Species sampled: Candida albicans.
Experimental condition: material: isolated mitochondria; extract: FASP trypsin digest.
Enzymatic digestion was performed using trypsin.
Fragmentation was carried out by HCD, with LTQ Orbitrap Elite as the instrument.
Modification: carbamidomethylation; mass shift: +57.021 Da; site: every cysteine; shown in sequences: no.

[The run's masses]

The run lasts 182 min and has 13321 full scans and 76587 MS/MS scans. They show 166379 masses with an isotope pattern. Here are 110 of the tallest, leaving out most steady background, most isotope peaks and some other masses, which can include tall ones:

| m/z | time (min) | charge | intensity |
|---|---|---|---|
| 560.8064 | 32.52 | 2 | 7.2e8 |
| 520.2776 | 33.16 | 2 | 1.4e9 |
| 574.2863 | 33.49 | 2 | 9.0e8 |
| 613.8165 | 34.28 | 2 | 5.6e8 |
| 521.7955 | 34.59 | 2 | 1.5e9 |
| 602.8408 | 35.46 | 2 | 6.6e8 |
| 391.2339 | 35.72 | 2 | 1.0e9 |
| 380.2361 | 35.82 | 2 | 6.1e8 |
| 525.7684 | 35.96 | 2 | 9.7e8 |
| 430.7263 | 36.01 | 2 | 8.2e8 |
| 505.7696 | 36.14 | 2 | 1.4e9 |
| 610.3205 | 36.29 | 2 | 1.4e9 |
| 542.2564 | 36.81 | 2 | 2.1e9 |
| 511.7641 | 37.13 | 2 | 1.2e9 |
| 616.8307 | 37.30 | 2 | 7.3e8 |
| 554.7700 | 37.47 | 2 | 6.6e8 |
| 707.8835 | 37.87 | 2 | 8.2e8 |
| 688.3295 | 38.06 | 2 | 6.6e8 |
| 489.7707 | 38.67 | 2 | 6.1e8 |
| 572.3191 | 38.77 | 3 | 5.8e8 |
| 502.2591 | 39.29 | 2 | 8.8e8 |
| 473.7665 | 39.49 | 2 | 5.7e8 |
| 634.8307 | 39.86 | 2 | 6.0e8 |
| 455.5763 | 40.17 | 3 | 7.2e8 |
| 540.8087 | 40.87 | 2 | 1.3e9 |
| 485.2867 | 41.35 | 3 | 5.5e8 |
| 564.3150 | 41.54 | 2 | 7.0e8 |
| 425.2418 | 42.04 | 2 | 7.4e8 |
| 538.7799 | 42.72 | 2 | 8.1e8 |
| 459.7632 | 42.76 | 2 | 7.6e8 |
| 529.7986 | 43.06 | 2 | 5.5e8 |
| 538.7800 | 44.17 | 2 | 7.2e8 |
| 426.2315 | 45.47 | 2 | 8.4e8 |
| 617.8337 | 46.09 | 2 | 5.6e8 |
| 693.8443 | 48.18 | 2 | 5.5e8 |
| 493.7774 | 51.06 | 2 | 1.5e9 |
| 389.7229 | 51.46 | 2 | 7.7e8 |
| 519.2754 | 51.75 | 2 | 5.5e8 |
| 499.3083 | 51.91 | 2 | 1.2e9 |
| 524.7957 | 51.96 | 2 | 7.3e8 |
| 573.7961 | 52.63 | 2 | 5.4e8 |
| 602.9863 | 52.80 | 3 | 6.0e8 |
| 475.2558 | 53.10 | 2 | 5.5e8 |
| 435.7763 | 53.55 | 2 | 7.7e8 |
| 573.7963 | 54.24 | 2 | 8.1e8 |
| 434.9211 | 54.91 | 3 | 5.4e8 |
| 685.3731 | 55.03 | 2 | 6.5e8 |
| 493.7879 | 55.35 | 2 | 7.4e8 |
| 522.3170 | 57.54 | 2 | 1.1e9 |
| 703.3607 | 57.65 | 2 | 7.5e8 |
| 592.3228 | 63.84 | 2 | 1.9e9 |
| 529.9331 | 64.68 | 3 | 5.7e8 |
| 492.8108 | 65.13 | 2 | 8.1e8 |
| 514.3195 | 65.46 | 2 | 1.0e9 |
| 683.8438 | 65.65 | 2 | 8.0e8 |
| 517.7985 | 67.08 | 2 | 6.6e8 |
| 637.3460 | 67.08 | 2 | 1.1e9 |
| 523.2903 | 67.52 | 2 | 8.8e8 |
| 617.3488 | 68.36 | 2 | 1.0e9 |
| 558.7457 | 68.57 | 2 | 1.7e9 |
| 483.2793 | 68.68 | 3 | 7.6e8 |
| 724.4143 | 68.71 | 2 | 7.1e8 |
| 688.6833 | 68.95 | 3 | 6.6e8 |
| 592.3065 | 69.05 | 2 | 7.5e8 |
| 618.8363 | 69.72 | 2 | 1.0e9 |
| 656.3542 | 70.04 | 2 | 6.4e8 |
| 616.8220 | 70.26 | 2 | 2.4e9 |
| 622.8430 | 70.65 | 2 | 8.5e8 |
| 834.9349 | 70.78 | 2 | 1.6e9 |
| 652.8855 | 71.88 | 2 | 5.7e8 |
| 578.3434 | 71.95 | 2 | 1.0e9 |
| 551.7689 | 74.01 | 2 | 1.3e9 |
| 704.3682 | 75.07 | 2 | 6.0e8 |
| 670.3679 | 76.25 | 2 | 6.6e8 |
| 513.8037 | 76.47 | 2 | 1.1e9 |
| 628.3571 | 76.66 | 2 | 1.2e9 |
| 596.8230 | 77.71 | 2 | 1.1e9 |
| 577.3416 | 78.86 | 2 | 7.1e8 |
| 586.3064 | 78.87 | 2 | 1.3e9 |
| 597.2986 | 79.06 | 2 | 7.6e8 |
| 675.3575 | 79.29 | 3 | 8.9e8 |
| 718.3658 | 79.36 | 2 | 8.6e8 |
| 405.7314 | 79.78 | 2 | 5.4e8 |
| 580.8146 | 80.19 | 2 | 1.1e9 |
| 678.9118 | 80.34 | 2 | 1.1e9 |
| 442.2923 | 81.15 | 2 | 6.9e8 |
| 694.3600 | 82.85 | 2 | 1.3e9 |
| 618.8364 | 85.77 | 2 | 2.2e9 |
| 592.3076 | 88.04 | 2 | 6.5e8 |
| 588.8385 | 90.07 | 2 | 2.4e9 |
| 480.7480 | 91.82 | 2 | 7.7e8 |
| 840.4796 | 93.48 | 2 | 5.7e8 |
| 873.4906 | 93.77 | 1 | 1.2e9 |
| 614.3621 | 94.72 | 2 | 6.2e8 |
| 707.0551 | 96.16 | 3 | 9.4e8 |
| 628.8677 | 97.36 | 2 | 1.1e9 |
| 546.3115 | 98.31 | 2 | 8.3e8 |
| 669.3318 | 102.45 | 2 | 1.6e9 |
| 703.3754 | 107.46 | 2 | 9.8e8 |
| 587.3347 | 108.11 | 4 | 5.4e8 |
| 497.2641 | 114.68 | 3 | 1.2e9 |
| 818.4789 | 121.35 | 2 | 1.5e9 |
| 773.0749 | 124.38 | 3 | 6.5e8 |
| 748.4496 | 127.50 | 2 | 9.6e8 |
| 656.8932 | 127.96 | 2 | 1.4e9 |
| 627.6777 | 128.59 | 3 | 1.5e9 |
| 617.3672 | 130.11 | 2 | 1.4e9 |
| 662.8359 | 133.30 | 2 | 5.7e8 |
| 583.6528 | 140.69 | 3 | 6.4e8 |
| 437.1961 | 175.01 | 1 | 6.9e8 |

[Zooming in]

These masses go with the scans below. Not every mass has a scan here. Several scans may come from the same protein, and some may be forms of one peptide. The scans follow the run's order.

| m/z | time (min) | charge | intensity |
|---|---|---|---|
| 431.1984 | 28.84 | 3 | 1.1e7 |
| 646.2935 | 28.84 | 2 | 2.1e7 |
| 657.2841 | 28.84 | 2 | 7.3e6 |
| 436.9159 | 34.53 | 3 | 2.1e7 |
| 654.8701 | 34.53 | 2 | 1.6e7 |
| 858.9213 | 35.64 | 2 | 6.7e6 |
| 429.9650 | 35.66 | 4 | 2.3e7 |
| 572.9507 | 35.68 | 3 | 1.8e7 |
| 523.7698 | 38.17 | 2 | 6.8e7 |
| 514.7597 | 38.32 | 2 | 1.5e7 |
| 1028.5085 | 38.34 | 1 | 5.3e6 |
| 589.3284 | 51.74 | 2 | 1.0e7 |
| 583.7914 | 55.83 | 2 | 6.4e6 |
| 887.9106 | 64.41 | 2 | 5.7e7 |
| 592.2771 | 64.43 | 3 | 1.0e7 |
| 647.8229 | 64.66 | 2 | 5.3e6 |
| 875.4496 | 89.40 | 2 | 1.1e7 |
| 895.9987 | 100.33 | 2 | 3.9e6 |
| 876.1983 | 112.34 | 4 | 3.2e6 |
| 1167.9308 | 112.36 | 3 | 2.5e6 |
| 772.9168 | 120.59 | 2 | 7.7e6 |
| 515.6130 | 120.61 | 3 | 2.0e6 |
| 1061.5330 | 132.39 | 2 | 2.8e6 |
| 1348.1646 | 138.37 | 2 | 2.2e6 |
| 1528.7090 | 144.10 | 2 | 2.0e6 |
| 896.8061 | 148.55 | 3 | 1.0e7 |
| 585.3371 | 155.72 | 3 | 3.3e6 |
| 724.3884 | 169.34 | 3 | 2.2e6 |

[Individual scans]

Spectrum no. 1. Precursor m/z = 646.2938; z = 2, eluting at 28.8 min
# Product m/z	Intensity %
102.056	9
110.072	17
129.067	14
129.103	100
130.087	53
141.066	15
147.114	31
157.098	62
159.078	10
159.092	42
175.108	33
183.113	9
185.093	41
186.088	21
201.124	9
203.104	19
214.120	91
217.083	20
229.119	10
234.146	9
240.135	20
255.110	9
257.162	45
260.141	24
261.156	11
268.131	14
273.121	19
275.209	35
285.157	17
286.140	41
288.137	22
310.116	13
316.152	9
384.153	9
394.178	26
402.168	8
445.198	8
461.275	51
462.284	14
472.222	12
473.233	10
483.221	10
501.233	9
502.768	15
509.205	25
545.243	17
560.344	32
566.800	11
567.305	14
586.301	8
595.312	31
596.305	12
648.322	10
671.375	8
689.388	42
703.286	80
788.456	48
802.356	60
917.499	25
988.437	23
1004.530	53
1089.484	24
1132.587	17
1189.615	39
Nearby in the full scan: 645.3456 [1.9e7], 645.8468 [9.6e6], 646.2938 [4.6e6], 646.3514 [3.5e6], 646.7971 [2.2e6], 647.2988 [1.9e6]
Candidate: TTTWVGHDCSK
Estimated probability: 99%
Protein: Vacuolar sorting protein Vps3844 C-terminal domain-containing protein (CAALFM_C701710WA, A0A1D8PQW4)
What each peak is: y1-H2O = 129.103 | y6 = 703.286 | y7 = 802.356 | y1-NH3 = 130.087 | immonium W = 159.092 | b3-H2O = 286.140 | b2-H2O = 185.093 | a2 = 175.108 | y1 = 147.114 | y3 = 394.178 | y4 = 509.205 | y9 = 1089.484 | y8 = 988.437 | b2 = 203.104 | immonium H = 110.072 | y9++ = 545.243 | internal GHD = 310.116 | b4-H2O = 472.222 | y2 = 234.146

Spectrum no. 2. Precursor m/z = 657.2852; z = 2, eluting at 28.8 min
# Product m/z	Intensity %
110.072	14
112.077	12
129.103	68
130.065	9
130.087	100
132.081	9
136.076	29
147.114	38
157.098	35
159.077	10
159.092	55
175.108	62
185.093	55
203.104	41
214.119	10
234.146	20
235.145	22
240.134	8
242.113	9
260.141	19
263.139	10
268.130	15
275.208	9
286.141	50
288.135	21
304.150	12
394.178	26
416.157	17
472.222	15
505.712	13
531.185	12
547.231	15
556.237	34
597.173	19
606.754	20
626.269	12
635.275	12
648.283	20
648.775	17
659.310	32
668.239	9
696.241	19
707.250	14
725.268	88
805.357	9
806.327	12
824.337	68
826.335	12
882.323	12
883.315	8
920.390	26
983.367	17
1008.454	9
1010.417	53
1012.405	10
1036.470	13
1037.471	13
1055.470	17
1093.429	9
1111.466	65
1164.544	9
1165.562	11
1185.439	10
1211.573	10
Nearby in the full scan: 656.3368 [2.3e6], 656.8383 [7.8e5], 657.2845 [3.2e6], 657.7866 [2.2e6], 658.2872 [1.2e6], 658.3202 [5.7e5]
Against scan 1, the neutral mass is about 21.98 Da heavier. Recurring here: scan 1's b2, y1, y2 and y3. Shifted by that mass: that scan's y4 to 531.185, y6 to 725.268, y7 to 824.337, y8 to 1010.417, y9 to 1111.466.
Candidate: TTTWVGHDCSK plus a sodium ion in place of a proton (+21.982 Da), site not determined
Estimated probability: 90%
Protein: Vacuolar sorting protein Vps3844 C-terminal domain-containing protein (CAALFM_C701710WA, A0A1D8PQW4)
What each peak is: y1-NH3 = 130.087 | y6 = 725.268 | y7 = 824.337 | y1-H2O = 129.103 | y9 = 1111.466 | a2 = 175.108 | b2-H2O = 185.093 | immonium W = 159.092 | y8 = 1010.417 | b3-H2O = 286.141 | b2 = 203.104 | y1 = 147.114 | internal VG = 157.098 | y9++ = 556.237 | b8 = 920.390 | y3 = 394.178 | internal TW = 288.135 | p-H2O++ = 648.283 | y10++ = 606.754 | y2 = 234.146 | internal TW-CO = 260.141 | p-NH3++ = 648.775 | b4-H2O = 472.222 | y9-H2O++ = 547.231 | immonium H = 110.072 | y6-H2O = 707.250 | y8++ = 505.712 | b3 = 304.150 | y7-H2O = 806.327 | y4 = 531.185 | y5 = 668.239

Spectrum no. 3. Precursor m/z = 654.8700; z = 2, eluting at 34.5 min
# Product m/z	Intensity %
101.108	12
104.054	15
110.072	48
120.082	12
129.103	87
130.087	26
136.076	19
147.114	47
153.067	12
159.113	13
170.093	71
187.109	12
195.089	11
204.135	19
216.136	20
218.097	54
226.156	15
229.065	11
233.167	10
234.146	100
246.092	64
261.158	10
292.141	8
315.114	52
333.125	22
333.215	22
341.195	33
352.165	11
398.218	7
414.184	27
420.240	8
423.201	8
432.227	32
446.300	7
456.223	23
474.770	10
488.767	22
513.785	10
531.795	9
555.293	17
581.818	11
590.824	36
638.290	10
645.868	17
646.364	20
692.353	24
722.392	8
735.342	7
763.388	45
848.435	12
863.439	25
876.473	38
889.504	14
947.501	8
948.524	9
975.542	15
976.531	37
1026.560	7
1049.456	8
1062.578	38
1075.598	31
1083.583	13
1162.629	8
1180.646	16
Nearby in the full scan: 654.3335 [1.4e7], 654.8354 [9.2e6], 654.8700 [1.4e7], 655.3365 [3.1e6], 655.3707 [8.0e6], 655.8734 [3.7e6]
Candidate: KPGHSLNELVSK
Estimated probability: 99%
Protein: Non-classical export protein 1 (CAALFM_C501900CA, A0A1D8PNB0)
What each peak is: y2 = 234.146 | y1-H2O = 129.103 | immonium H = 110.072 | y1 = 147.114 | b9 = 976.531 | y11++ = 590.824 | b8++ = 432.227 | b10 = 1075.598 | y1-NH3 = 130.087 | b8 = 863.439 | b9++ = 488.767 | y3 = 333.215 | y2-H2O = 216.136 | p-NH3++ = 646.364 | p-H2O++ = 645.868 | y11 = 1180.646 | b2 = 226.156 | y8 = 889.504 | y10 = 1083.583 | internal VS-CO = 159.113 | internal VS = 187.109 | a1 = 101.108 | b11++ = 581.818 | internal GH = 195.089 | y9++ = 513.785 | internal PGH = 292.141 | b11 = 1162.629 | b4 = 420.240 | y4 = 446.300 | y9 = 1026.560

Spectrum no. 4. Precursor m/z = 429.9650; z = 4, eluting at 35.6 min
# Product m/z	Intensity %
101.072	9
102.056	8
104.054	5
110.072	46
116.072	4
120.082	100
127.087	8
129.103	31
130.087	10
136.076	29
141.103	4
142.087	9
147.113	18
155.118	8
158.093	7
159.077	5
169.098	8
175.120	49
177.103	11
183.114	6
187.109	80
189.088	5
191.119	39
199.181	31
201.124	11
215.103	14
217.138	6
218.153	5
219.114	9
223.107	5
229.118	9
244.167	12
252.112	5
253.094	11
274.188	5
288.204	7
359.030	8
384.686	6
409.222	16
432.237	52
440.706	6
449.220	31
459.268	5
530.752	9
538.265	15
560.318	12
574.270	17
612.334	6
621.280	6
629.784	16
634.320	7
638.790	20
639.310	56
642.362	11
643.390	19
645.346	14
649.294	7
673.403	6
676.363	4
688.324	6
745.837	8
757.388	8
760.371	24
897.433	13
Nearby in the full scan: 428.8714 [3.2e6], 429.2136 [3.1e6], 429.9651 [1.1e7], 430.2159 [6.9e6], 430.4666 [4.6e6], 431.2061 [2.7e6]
Candidate: IIDVESYHDNNNKR
Estimated probability: 99%
Protein: F-actin-capping protein subunit alpha (CAP01, Q5A893)
What each peak is: y1 = 175.120 | immonium H = 110.072 | y7++ = 449.220 | a2 = 199.181 | immonium Y = 136.076 | y6 = 760.371 | y10++ = 638.790 | y9++ = 574.270 | y10-H2O++ = 629.784 | y5 = 645.346 | y7 = 897.433 | y8++ = 530.752 | y12++ = 745.837 | immonium E = 102.056 | y1-NH3 = 158.093 | y11++ = 688.324 | y7-NH3++ = 440.706

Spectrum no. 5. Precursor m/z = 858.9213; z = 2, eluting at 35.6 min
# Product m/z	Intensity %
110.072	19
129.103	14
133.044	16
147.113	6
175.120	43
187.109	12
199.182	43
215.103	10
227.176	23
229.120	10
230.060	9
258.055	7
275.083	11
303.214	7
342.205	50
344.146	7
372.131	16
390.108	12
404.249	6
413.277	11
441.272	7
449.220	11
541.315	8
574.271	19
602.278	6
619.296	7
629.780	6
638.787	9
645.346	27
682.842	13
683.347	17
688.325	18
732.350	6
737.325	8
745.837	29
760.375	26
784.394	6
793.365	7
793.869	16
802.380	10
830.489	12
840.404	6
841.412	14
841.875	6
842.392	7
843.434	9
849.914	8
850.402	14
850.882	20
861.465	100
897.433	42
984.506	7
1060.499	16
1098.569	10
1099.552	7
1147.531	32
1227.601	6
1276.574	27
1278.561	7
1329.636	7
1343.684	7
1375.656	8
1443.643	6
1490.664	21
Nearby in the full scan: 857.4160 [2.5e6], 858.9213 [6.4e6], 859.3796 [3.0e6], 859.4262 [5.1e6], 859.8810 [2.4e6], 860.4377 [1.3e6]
Same neutral mass as scan 4, at another charge and at about the same time. Recurring here: scan 4's y5, y6, y7, y7++, y9++, y10++, y11++ and y12++.
Candidate: IIDVESYHDNNNKR
Estimated probability: 99%
Protein: F-actin-capping protein subunit alpha (CAP01, Q5A893)
What each peak is: b3 = 342.205 | a2 = 199.182 | y1 = 175.120 | y7 = 897.433 | y9 = 1147.531 | y12++ = 745.837 | y10 = 1276.574 | y5 = 645.346 | y6 = 760.375 | b2 = 227.176 | y12 = 1490.664 | y9++ = 574.271 | immonium H = 110.072 | y11++ = 688.325 | y13-NH3++ = 793.869 | y8 = 1060.499 | p-NH3++ = 850.402 | internal DV-CO = 187.109 | y7++ = 449.220 | a4 = 413.277 | y13++ = 802.380 | internal DV = 215.103 | internal ID = 229.120 | y10++ = 638.787 | y11 = 1375.656 | p-H2O++ = 849.914 | y12-NH3++ = 737.325 | y2 = 303.214 | internal DVE = 344.146 | b4 = 441.272 | y10-H2O++ = 629.780

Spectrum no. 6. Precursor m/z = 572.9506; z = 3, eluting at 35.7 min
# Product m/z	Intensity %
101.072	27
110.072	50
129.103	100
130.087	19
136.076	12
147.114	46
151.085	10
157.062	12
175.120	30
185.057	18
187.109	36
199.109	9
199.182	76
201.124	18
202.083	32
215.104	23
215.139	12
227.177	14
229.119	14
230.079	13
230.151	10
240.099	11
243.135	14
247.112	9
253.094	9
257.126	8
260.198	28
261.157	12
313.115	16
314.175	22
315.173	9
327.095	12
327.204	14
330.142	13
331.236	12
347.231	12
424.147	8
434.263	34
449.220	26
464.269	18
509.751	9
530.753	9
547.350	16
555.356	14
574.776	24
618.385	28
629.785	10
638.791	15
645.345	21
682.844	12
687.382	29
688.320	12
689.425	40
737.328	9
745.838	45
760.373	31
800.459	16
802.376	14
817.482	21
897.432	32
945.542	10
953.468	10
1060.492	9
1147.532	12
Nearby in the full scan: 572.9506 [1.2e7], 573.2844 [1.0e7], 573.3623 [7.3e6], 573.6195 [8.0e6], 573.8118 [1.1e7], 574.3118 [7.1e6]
The same neutral mass as scan 4, at another charge and at about the same time. Shared peaks include scan 4's y5, y6, y7, y7++, y8++, y10++, y11++ and y12++.
Candidate: IIDVESYHDNNNKR
Estimated probability: 99%
Protein: F-actin-capping protein subunit alpha (CAP01, Q5A893)
What each peak is: a2 = 199.182 | immonium H = 110.072 | y12++ = 745.838 | y7 = 897.432 | y6 = 760.373 | y1 = 175.120 | y7++ = 449.220 | y5 = 645.345 | y10++ = 638.791 | b2 = 227.177 | y13++ = 802.376 | y9 = 1147.532 | y11++ = 688.320 | immonium Y = 136.076 | y10-H2O++ = 629.785 | y12-NH3++ = 737.328 | y8++ = 530.753 | y8 = 1060.492
Looks chimeric with: SNQQAAISSIK (2+), giving y1 = 147.114 | b2 = 202.083 | y2 = 260.198 | b3 = 330.142 | y3 = 347.231 | y4 = 434.263 | y5 = 547.350 | y6 = 618.385 | y7 = 689.425 | y8 = 817.482 | y9 = 945.542

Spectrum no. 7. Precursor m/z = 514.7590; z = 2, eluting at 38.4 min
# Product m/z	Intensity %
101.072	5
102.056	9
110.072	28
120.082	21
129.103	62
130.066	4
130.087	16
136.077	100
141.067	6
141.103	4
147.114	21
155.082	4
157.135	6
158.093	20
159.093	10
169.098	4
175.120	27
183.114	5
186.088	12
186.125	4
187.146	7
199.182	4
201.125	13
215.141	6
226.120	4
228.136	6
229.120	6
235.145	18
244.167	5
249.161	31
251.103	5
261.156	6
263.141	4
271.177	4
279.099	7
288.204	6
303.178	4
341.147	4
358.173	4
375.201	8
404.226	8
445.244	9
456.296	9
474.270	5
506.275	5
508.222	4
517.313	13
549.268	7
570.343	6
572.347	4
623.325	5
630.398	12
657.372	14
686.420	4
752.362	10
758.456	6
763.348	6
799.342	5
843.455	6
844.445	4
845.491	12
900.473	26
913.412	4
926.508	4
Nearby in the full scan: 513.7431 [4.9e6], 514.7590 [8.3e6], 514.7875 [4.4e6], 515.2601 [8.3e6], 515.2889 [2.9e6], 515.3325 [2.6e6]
Candidate: YIDYVNNK
Estimated probability: 99%
Protein: F-actin-capping protein subunit alpha (CAP01, Q5A893)
What each peak is: immonium Y = 136.077 | y1-H2O = 129.103 | a2 = 249.161 | y1 = 147.114 | y1-NH3 = 130.087 | y6 = 752.362 | y3 = 375.201 | y2 = 261.156 | y4 = 474.270 | y3-NH3 = 358.173

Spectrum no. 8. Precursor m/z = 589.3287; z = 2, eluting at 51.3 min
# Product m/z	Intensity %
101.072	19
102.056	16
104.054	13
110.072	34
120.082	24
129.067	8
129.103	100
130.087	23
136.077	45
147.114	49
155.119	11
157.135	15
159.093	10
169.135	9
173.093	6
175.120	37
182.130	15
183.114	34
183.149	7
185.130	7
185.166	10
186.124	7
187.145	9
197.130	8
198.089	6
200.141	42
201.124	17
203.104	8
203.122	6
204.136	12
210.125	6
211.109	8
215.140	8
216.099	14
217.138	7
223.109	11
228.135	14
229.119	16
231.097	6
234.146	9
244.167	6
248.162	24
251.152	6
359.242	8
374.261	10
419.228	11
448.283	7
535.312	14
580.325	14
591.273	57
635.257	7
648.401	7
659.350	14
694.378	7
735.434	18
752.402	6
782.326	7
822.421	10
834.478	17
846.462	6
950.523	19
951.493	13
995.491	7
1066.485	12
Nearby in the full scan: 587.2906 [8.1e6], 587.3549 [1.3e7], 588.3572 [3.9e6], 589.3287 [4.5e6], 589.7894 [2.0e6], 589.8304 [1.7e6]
Candidate: QVSQSLSSLTK
Estimated probability: 99%
Protein: F-actin-capping protein subunit alpha (CAP01, Q5A893)
What each peak is: y1-H2O = 129.103 | y1 = 147.114 | a2 = 200.141 | y2 = 248.162 | y1-NH3 = 130.087 | y9 = 950.523 | a1 = 101.072 | y7 = 735.434 | p-H2O++ = 580.325 | b2 = 228.135 | y5 = 535.312 | b2-NH3 = 211.109 | y6 = 648.401 | y4 = 448.283 | y8-NH3 = 846.462 | b2-H2O = 210.125

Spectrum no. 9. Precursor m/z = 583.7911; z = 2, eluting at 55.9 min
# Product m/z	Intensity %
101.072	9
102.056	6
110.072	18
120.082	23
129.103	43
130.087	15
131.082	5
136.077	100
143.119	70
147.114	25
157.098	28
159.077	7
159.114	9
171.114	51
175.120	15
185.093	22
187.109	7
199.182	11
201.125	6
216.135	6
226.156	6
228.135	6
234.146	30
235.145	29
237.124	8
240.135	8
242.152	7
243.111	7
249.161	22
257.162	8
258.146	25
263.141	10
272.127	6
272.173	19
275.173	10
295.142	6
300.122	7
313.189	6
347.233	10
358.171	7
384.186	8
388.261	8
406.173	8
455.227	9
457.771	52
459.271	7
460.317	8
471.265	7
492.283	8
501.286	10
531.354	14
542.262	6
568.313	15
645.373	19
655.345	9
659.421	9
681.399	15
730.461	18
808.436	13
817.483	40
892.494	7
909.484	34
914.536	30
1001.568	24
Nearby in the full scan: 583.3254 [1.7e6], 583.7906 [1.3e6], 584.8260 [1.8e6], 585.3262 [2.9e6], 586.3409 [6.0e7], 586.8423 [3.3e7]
Candidate: GSNYDELIQK
Estimated probability: 90%
Protein: F-actin-capping protein subunit alpha (CAP01, Q5A893)
What each peak is: immonium Y = 136.077 | y1-H2O = 129.103 | y1 = 147.114 | y2-NH3 = 258.146 | y1-NH3 = 130.087 | y2 = 275.173 | immonium Q = 101.072 | y2-H2O = 257.162 | y3 = 388.261 | immonium E = 102.056

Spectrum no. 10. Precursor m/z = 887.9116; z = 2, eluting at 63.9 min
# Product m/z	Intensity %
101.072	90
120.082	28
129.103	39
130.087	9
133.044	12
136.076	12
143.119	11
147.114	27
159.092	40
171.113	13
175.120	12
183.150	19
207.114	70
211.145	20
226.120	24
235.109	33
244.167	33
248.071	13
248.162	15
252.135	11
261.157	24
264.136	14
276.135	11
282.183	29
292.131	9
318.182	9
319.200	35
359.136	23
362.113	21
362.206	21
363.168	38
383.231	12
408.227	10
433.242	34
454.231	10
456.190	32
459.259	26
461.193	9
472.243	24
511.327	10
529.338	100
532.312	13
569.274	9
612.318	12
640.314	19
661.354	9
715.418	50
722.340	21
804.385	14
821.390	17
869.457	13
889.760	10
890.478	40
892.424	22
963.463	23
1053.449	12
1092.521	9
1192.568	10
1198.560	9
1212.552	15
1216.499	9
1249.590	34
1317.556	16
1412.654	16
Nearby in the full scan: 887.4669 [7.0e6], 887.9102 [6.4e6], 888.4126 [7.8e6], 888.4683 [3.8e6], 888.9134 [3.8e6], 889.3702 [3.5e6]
Candidate: SFQYGTQAACEVATNK
Estimated probability: 99%
Protein: Vacuolar sorting protein Vps3844 C-terminal domain-containing protein (CAALFM_C701710WA, A0A1D8PQW4)
What each peak is: immonium Q = 101.072 | a2 = 207.114 | y1-H2O = 129.103 | b3 = 363.168 | y12 = 1249.590 | y4 = 433.242 | b2 = 235.109 | immonium F = 120.082 | y1 = 147.114 | y2 = 261.157 | y9 = 963.463 | y8 = 892.424 | y3 = 362.206 | y7 = 821.390 | y13 = 1412.654 | y5 = 532.312 | immonium C(cam) = 133.044 | immonium Y = 136.076 | y11 = 1192.568 | y1-NH3 = 130.087 | y6 = 661.354

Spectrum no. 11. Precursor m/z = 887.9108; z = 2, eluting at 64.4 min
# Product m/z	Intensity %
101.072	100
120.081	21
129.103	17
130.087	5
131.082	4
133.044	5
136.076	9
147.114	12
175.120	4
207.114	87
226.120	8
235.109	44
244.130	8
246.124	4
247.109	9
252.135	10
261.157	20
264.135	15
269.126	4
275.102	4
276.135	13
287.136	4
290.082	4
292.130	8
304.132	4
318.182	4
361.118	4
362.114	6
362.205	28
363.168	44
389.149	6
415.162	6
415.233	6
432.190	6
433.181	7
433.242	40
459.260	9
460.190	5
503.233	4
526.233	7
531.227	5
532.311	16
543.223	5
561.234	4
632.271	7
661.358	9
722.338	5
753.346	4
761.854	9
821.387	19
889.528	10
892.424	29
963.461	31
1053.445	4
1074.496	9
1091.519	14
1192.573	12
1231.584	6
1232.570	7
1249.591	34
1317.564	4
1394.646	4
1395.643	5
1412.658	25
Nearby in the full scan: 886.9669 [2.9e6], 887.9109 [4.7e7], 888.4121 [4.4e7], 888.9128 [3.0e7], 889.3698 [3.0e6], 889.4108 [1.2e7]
The same precursor as scan 10. The peaks in common include scan 10's y5, y6, y7, y8, y9, y11, y12 and y13.
Candidate: SFQYGTQAACEVATNK
Estimated probability: 99%
Protein: Vacuolar sorting protein Vps3844 C-terminal domain-containing protein (CAALFM_C701710WA, A0A1D8PQW4)
What each peak is: immonium Q = 101.072 | a2 = 207.114 | b3 = 363.168 | b2 = 235.109 | y4 = 433.242 | y12 = 1249.591 | y9 = 963.461 | y8 = 892.424 | y3 = 362.205 | y13 = 1412.658 | immonium F = 120.081 | y2 = 261.157 | y7 = 821.387 | y1-H2O = 129.103 | y5 = 532.311 | internal QY-CO = 264.135 | y10 = 1091.519 | internal FQ = 276.135 | y1 = 147.114 | y11 = 1192.573 | y10-NH3 = 1074.496 | immonium Y = 136.076 | y14-H2O++ = 761.854 | y6 = 661.358 | internal QY = 292.130 | y2-NH3 = 244.130 | y12-NH3 = 1232.570 | b4 = 526.233 | y4-H2O = 415.233 | y12-H2O = 1231.584 | internal CEV = 389.149 | immonium C(cam) = 133.044 | internal ACEV = 460.190 | y13-H2O 13C = 1395.643 | y1-NH3 = 130.087 | internal GTQ-H2O = 269.126 | internal GTQ = 287.136 | internal CE = 290.082 | internal ACE = 361.118 | y13-H2O = 1394.646

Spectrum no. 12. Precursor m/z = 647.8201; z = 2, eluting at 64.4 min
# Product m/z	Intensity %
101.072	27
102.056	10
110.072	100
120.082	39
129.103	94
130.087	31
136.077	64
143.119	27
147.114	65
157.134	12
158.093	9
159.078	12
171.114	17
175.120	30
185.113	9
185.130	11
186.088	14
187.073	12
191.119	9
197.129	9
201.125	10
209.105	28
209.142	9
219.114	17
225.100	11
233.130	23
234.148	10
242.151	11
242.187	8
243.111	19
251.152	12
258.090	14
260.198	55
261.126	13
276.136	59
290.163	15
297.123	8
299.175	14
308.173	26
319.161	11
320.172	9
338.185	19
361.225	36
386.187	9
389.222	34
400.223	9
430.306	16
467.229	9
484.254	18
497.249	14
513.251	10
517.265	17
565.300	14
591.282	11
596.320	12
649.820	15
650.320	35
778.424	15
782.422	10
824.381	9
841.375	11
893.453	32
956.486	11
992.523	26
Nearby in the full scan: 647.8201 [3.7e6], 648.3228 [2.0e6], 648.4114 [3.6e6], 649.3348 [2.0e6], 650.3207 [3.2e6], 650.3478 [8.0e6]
Candidate: IPYQEFPDASK
Estimated probability: 90%
Protein: Uncharacterized protein (CAALFM_C600120WA, A0A1D8PP97)
What each peak is: y1-H2O = 129.103 | y1 = 147.114 | immonium Y = 136.077 | immonium F = 120.082 | y1-NH3 = 130.087 | immonium Q = 101.072 | b4-H2O = 484.254 | y5 = 517.265 | y10++ = 591.282 | y2 = 234.148 | immonium E = 102.056

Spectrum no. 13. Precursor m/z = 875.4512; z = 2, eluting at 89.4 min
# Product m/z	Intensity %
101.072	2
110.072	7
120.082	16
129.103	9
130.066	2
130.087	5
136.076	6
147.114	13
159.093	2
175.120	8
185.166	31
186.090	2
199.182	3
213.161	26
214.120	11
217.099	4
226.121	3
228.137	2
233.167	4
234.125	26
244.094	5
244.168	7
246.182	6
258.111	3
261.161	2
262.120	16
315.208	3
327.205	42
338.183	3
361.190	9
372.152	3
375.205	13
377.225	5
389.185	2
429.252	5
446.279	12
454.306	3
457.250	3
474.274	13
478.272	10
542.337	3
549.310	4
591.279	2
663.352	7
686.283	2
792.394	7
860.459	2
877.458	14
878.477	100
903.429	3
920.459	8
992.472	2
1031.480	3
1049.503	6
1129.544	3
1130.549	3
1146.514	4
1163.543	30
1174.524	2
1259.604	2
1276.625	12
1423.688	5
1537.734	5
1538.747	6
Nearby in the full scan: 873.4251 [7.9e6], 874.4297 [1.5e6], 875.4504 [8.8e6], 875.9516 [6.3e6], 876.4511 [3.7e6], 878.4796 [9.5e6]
Candidate: IVNFINEQENATMVK
Estimated probability: 99%
Protein: F-actin-capping protein subunit alpha (CAP01, Q5A893)
What each peak is: b3 = 327.205 | a2 = 185.166 | y10 = 1163.543 | b2 = 213.161 | internal NF-CO = 234.125 | internal NF = 262.120 | immonium F = 120.082 | y1 = 147.114 | internal NFI = 375.205 | b4 = 474.274 | y11 = 1276.625 | a4 = 446.279 | internal VN = 214.120 | y4 = 478.272 | internal VNF = 361.190 | y1-H2O = 129.103 | y8 = 920.459 | y7 = 792.394 | y6 = 663.352 | y9 = 1049.503 | y2 = 246.182 | y13 13C = 1538.747 | y3 = 377.225 | y12 = 1423.688 | y13 = 1537.734 | y1-NH3 = 130.087 | internal NE = 244.094 | y5 = 549.310 | y10-NH3 = 1146.514 | internal FI-CO = 233.167 | internal EQ = 258.111 | internal NEQ = 372.152 | y8-NH3 = 903.429 | b4-NH3 = 457.250 | y9-H2O = 1031.480 | internal IN = 228.137 | internal NA = 186.090 | internal FI = 261.161 | immonium Q = 101.072 | y11-NH3 = 1259.604

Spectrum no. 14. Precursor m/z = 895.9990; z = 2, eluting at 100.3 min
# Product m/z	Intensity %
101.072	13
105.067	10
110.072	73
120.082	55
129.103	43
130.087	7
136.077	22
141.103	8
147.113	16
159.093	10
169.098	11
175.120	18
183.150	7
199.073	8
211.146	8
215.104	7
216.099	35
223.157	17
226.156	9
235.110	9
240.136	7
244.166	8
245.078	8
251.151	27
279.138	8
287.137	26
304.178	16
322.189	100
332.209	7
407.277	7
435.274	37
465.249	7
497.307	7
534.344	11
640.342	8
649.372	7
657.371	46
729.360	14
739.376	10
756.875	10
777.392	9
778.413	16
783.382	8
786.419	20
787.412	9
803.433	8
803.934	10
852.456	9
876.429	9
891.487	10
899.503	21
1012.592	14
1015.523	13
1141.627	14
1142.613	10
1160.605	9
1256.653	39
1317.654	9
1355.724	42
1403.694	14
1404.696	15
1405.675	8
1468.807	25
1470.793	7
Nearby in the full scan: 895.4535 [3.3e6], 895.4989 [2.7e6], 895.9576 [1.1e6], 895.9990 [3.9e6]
Candidate: AIHLVDELIEPGTQVR picked at isotope +1
Estimated probability: 99%
Protein: Alanine--tRNA ligase (CAALFM_C112240CA, A0A1D8PFC1)
What each peak is: b3 = 322.189 | immonium H = 110.072 | y6 = 657.371 | y12 = 1355.724 | y11 = 1256.653 | b4 = 435.274 | internal IH = 251.151 | internal GTQ = 287.137 | y13 = 1468.807 | y8 = 899.503 | y7 = 786.419 | y1 = 175.120 | internal IH-CO = 223.157 | b3-H2O = 304.178 | b7 = 778.413 | y9 = 1012.592 | y10 = 1141.627 | immonium Q = 101.072 | b5 = 534.344 | y14++ 13C = 803.934 | y6-NH3 = 640.342 | y14++ = 803.433 | internal DE = 245.078 | a4 = 407.277 | internal VD = 215.104 | b6 = 649.372 | internal HLVD = 465.249

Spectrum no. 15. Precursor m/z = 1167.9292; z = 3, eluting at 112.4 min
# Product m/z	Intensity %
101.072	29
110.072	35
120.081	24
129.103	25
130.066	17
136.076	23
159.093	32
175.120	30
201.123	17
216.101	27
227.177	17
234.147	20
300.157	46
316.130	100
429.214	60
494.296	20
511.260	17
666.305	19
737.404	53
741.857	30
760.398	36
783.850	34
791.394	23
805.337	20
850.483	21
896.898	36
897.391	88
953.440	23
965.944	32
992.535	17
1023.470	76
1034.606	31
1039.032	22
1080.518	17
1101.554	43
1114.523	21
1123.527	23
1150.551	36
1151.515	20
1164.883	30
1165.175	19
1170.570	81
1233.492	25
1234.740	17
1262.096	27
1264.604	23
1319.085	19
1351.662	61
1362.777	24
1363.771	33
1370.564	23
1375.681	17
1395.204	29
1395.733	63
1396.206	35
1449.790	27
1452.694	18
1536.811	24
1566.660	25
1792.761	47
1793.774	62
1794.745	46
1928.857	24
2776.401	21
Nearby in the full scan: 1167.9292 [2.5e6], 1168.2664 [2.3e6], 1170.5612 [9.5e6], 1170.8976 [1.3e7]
Candidate: IGELDANPCCGTHLTSTAQIQSIALLHQSPIR
Estimated probability: 90%
Protein: Alanine--tRNA ligase (CAALFM_C112240CA, A0A1D8PFC1)
What each peak is: y6 = 737.404 | b3 = 300.157 | immonium H = 110.072 | y12 13C = 1363.771 | y9 = 1034.606 | y1 = 175.120 | immonium Q = 101.072 | y25++ = 1395.204 | y12 = 1362.777 | y7 = 850.483 | y11 = 1234.740
Looks chimeric with: WEILPEPVHGMYSEAYPCR (2+), giving b2 = 316.130 | b3 = 429.214 | y5 = 666.305 | y10 = 1233.492 | y11 = 1370.564 | b12 = 1452.694

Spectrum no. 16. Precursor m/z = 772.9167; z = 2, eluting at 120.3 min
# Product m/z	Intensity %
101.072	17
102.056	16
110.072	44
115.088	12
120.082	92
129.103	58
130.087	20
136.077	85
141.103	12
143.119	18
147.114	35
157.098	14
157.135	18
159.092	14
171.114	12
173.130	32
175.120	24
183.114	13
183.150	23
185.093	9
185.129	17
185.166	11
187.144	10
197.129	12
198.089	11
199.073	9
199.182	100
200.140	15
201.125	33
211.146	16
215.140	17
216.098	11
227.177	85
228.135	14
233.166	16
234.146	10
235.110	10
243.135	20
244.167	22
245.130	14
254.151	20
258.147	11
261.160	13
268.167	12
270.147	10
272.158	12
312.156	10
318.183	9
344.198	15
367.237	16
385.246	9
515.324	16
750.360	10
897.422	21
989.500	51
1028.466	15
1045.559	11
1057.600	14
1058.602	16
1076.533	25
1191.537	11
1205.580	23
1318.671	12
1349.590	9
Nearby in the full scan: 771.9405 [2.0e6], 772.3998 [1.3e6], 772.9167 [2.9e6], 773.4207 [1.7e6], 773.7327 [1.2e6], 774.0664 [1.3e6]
Candidate: LLIESPGFNNWVR
Estimated probability: 90%
Protein: Uncharacterized protein (CAALFM_C600120WA, A0A1D8PP97)
What each peak is: a2 = 199.182 | immonium F = 120.082 | b2 = 227.177 | y8 = 989.500 | y9 = 1076.533 | y1 = 175.120 | y10 = 1205.580 | immonium E = 102.056 | immonium W = 159.092 | y11 = 1318.671

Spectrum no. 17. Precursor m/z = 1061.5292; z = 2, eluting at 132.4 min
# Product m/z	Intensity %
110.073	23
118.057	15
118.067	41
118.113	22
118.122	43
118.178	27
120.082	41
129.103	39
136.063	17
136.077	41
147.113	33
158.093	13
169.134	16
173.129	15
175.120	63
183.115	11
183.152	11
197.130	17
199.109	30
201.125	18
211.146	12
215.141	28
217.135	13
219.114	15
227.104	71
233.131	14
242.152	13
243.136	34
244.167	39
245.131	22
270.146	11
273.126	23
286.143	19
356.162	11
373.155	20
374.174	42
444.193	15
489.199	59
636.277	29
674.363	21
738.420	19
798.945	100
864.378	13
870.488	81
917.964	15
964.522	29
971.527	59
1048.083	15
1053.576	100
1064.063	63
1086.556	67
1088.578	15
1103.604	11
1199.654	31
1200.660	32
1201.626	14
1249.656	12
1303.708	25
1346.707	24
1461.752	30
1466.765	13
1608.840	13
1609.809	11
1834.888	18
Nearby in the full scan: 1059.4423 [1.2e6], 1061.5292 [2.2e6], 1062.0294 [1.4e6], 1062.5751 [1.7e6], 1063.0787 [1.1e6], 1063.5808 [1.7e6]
Candidate: SSIPEFDFIDTPVSGGVAGAR
Estimated probability: 90%
Protein: 3-hydroxyisobutyrate dehydrogenase (HPD1, A0A1D8PQ07)
What each peak is: y10 = 870.488 | y12 = 1086.556 | y1 = 175.120 | y11 = 971.527 | internal PEFD = 489.199 | internal PEF = 374.174 | immonium F = 120.082 | y13 13C = 1200.660 | y13 = 1199.654 | y15 = 1461.752 | y14 = 1346.707 | y8 = 674.363 | y18 = 1834.888 | y18++ = 917.964 | y16 = 1608.840 | y1-NH3 = 158.093 | b3-H2O = 270.146 | internal PEF-H2O = 356.162

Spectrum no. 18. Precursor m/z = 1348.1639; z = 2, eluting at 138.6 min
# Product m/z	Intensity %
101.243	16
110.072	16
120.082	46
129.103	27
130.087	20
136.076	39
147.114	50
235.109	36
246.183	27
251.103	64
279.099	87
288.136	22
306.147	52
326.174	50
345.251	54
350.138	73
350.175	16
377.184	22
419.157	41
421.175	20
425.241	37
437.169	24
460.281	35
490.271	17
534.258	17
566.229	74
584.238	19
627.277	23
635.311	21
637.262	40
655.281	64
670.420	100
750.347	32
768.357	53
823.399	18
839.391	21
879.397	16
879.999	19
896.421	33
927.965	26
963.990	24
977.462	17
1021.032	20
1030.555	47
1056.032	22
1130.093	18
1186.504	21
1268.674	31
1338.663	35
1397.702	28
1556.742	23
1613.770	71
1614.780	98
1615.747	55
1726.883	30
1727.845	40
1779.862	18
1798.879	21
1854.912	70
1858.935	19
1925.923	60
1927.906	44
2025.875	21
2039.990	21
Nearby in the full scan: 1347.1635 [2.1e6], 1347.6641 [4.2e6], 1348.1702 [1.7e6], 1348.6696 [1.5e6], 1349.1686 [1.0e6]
Candidate: unknown
Seems to contain ions of: DYASFALAGAIGCGATHGAMTPIDVVK (2+), giving y1 = 147.114 | y2 = 246.183 | b2 = 279.099 | y3 = 345.251 | b4 = 437.169 | b5 = 584.238 | b7 = 768.357 | b8 = 839.391 | b9 = 896.421 | y10 = 1030.555 | y12 = 1268.674 | y16 = 1613.770 | y19 = 1854.912

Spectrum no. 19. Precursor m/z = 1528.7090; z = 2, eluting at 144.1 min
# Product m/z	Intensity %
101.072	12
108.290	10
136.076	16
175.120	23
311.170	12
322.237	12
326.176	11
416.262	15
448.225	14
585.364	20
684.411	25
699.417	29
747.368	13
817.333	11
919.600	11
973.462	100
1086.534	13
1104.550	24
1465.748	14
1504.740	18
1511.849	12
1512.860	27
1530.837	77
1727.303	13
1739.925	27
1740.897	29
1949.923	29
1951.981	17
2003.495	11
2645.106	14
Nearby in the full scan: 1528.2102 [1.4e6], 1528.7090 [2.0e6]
Candidate: LSQYGDDYYPSNFAFTVIPESEDQLR picked at isotope +2
Estimated probability: 55%
Next best: LSQYGDDYYPSN[Deamidated]FAFTVIPESEDQLR picked at isotope +1 [30%]
A deamidated peptide is hard to tell from a heavier isotope of the unmodified one.
Protein: F-actin-capping protein subunit alpha (CAP01, Q5A893)
What each peak is (top candidate): y8 = 973.462 | y17 = 1949.923 | y1 = 175.120 | y13 = 1504.740 | immonium Y = 136.076 | y3 = 416.262 | y6 = 747.368 | y9 = 1086.534 | immonium Q = 101.072 | b3-H2O = 311.170

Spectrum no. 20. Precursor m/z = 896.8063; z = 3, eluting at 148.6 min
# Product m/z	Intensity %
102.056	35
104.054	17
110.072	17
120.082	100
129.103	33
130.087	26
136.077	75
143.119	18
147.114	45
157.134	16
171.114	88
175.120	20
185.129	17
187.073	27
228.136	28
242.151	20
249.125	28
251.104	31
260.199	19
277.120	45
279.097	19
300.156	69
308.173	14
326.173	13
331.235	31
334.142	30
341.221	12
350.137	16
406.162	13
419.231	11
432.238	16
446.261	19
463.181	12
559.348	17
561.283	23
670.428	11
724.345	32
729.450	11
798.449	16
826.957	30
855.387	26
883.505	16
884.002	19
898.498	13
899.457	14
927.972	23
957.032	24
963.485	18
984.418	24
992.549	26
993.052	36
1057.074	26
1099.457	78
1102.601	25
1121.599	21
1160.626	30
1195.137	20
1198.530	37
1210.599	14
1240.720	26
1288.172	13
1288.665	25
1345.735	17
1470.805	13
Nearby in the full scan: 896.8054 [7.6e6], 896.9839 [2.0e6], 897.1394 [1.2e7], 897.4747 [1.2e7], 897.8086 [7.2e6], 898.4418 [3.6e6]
Candidate: no reliable match

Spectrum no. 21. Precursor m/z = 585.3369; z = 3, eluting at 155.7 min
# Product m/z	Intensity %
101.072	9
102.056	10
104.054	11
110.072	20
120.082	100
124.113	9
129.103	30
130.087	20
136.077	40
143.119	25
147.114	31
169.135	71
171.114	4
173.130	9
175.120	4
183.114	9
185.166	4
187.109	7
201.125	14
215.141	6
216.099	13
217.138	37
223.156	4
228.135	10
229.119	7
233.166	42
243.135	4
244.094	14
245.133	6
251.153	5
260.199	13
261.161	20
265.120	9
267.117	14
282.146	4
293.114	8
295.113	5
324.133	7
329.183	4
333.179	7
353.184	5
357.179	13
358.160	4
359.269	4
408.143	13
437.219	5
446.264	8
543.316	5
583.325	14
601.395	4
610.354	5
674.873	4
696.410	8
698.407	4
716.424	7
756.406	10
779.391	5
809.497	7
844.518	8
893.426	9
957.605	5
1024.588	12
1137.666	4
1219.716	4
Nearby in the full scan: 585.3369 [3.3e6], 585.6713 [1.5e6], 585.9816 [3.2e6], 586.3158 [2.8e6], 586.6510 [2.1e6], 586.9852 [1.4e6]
Candidate: LFINELSQLIHLGEK
Estimated probability: 99%
Protein: Vacuolar sorting protein Vps3844 C-terminal domain-containing protein (CAALFM_C701710WA, A0A1D8PQW4)
What each peak is: immonium F = 120.082 | a2 = 233.166 | y1 = 147.114 | y1-H2O = 129.103 | b2 = 261.161 | y1-NH3 = 130.087 | immonium H = 110.072 | y5 = 583.325 | internal INE = 357.179 | y9 = 1024.588 | immonium E = 102.056 | immonium Q = 101.072 | y4 = 446.264 | y6 = 696.410 | y3 = 333.179 | y7 = 809.497 | internal HLGE = 437.219 | y10 = 1137.666 | internal LSQ = 329.183

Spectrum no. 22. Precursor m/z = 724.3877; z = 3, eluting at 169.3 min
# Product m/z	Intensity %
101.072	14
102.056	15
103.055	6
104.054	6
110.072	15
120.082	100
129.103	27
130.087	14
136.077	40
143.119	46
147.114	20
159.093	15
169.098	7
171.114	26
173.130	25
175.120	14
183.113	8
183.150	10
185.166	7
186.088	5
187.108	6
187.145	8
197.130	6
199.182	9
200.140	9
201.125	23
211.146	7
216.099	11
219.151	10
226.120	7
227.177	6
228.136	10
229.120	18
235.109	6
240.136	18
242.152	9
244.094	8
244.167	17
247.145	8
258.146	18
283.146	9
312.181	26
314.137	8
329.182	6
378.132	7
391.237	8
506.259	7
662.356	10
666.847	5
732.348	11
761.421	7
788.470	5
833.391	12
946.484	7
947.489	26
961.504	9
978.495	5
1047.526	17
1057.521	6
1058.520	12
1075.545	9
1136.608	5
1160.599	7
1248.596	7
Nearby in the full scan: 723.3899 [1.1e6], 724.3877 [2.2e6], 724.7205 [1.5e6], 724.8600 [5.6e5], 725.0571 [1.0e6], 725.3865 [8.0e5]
Candidate: LGDNDQLIDLLNGLWDTKK
Estimated probability: 50%
Next best: AVSASKYISLQSENKDVFGK [5%]
More than one sequence is compatible with the scan.
Protein: Vacuolar sorting protein Vps3844 C-terminal domain-containing protein (CAALFM_C701710WA, A0A1D8PQW4), if the peptide is right
What each peak is (top candidate): a2 = 143.119 | y1-H2O = 129.103 | b2 = 171.114 | y1 = 147.114 | a3 = 258.146 | immonium W = 159.093 | y1-NH3 = 130.087 | immonium Q = 101.072 | y8 = 961.504

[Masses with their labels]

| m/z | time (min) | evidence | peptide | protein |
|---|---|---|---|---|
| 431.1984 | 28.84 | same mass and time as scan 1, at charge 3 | TTTWVGHDCSK | Vacuolar sorting protein Vps3844 C-terminal domain-containing protein (A0A1D8PQW4) |
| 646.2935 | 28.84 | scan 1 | TTTWVGHDCSK | Vacuolar sorting protein Vps3844 C-terminal domain-containing protein (A0A1D8PQW4) |
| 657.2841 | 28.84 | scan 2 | TTTWVGHDCSK with a sodium ion in place of a proton (+21.982 Da); the site is not settled | Vacuolar sorting protein Vps3844 C-terminal domain-containing protein (A0A1D8PQW4) |
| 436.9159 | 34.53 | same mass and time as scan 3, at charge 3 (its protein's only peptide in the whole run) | KPGHSLNELVSK | Non-classical export protein 1 (A0A1D8PNB0) (rests on one peptide) |
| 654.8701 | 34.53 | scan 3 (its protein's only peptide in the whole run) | KPGHSLNELVSK | Non-classical export protein 1 (A0A1D8PNB0) (rests on one peptide) |
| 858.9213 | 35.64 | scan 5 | IIDVESYHDNNNKR | CAP01 |
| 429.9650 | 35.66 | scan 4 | IIDVESYHDNNNKR | CAP01 |
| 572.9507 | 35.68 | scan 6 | IIDVESYHDNNNKR | CAP01 |
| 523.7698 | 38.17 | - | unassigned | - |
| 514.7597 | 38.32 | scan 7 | YIDYVNNK | CAP01 |
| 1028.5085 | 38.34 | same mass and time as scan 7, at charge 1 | YIDYVNNK | CAP01 |
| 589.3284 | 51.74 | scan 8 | QVSQSLSSLTK | CAP01 |
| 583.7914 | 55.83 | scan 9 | GSNYDELIQK | CAP01 |
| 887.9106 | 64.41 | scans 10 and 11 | SFQYGTQAACEVATNK | Vacuolar sorting protein Vps3844 C-terminal domain-containing protein (A0A1D8PQW4) |
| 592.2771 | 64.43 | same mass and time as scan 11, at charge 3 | SFQYGTQAACEVATNK | Vacuolar sorting protein Vps3844 C-terminal domain-containing protein (A0A1D8PQW4) |
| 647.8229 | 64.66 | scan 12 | IPYQEFPDASK | Uncharacterized protein (A0A1D8PP97) |
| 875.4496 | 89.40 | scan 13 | IVNFINEQENATMVK | CAP01 |
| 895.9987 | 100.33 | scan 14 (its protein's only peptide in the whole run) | AIHLVDELIEPGTQVR picked at isotope +1 | Alanine--tRNA ligase (A0A1D8PFC1) (rests on one peptide) |
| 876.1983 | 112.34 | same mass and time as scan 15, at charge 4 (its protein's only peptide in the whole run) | IGELDANPCCGTHLTSTAQIQSIALLHQSPIR | Alanine--tRNA ligase (A0A1D8PFC1) (rests on one peptide) |
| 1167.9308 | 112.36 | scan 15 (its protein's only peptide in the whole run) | IGELDANPCCGTHLTSTAQIQSIALLHQSPIR | Alanine--tRNA ligase (A0A1D8PFC1) (rests on one peptide) |
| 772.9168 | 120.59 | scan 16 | LLIESPGFNNWVR | Uncharacterized protein (A0A1D8PP97) |
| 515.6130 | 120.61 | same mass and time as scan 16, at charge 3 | LLIESPGFNNWVR | Uncharacterized protein (A0A1D8PP97) |
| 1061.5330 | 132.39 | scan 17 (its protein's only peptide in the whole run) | SSIPEFDFIDTPVSGGVAGAR | HPD1 (rests on one peptide) |
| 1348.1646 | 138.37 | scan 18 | unassigned | - |
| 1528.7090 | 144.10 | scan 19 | LSQYGDDYYPSNFAFTVIPESEDQLR picked at isotope +2 (uncertain) | CAP01 |
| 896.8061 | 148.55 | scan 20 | unassigned | - |
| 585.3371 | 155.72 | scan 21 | LFINELSQLIHLGEK | Vacuolar sorting protein Vps3844 C-terminal domain-containing protein (A0A1D8PQW4) |
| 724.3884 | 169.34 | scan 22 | LGDNDQLIDLLNGLWDTKK (only a guess) | Vacuolar sorting protein Vps3844 C-terminal domain-containing protein (A0A1D8PQW4), if the peptide is right |

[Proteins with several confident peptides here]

- Scans 1, 2, 10, 11 and 21: 3 peptides of Vacuolar sorting protein Vps3844 C-terminal domain-containing protein (CAALFM_C701710WA, A0A1D8PQW4). These scans cover residues 196-210, 288-303 and 332-342 of its 393 residues. Scan 22 may belong here too.
- Scans 4, 5, 6, 7, 8, 9, 13 and 19: 6 peptides of F-actin-capping protein subunit alpha (CAP01, Q5A893). These scans cover residues 23-33, 76-83, 94-143 and 220-234 of its 280 residues.
- Scans 12 and 16: 2 peptides of Uncharacterized protein (CAALFM_C600120WA, A0A1D8PP97). These scans cover residues 15-27 and 36-46 of its 81 residues.
- Scans 14 and 15: 2 peptides of Alanine--tRNA ligase (CAALFM_C112240CA, A0A1D8PFC1). These scans cover residues 108-123 and 247-278 of its 470 residues.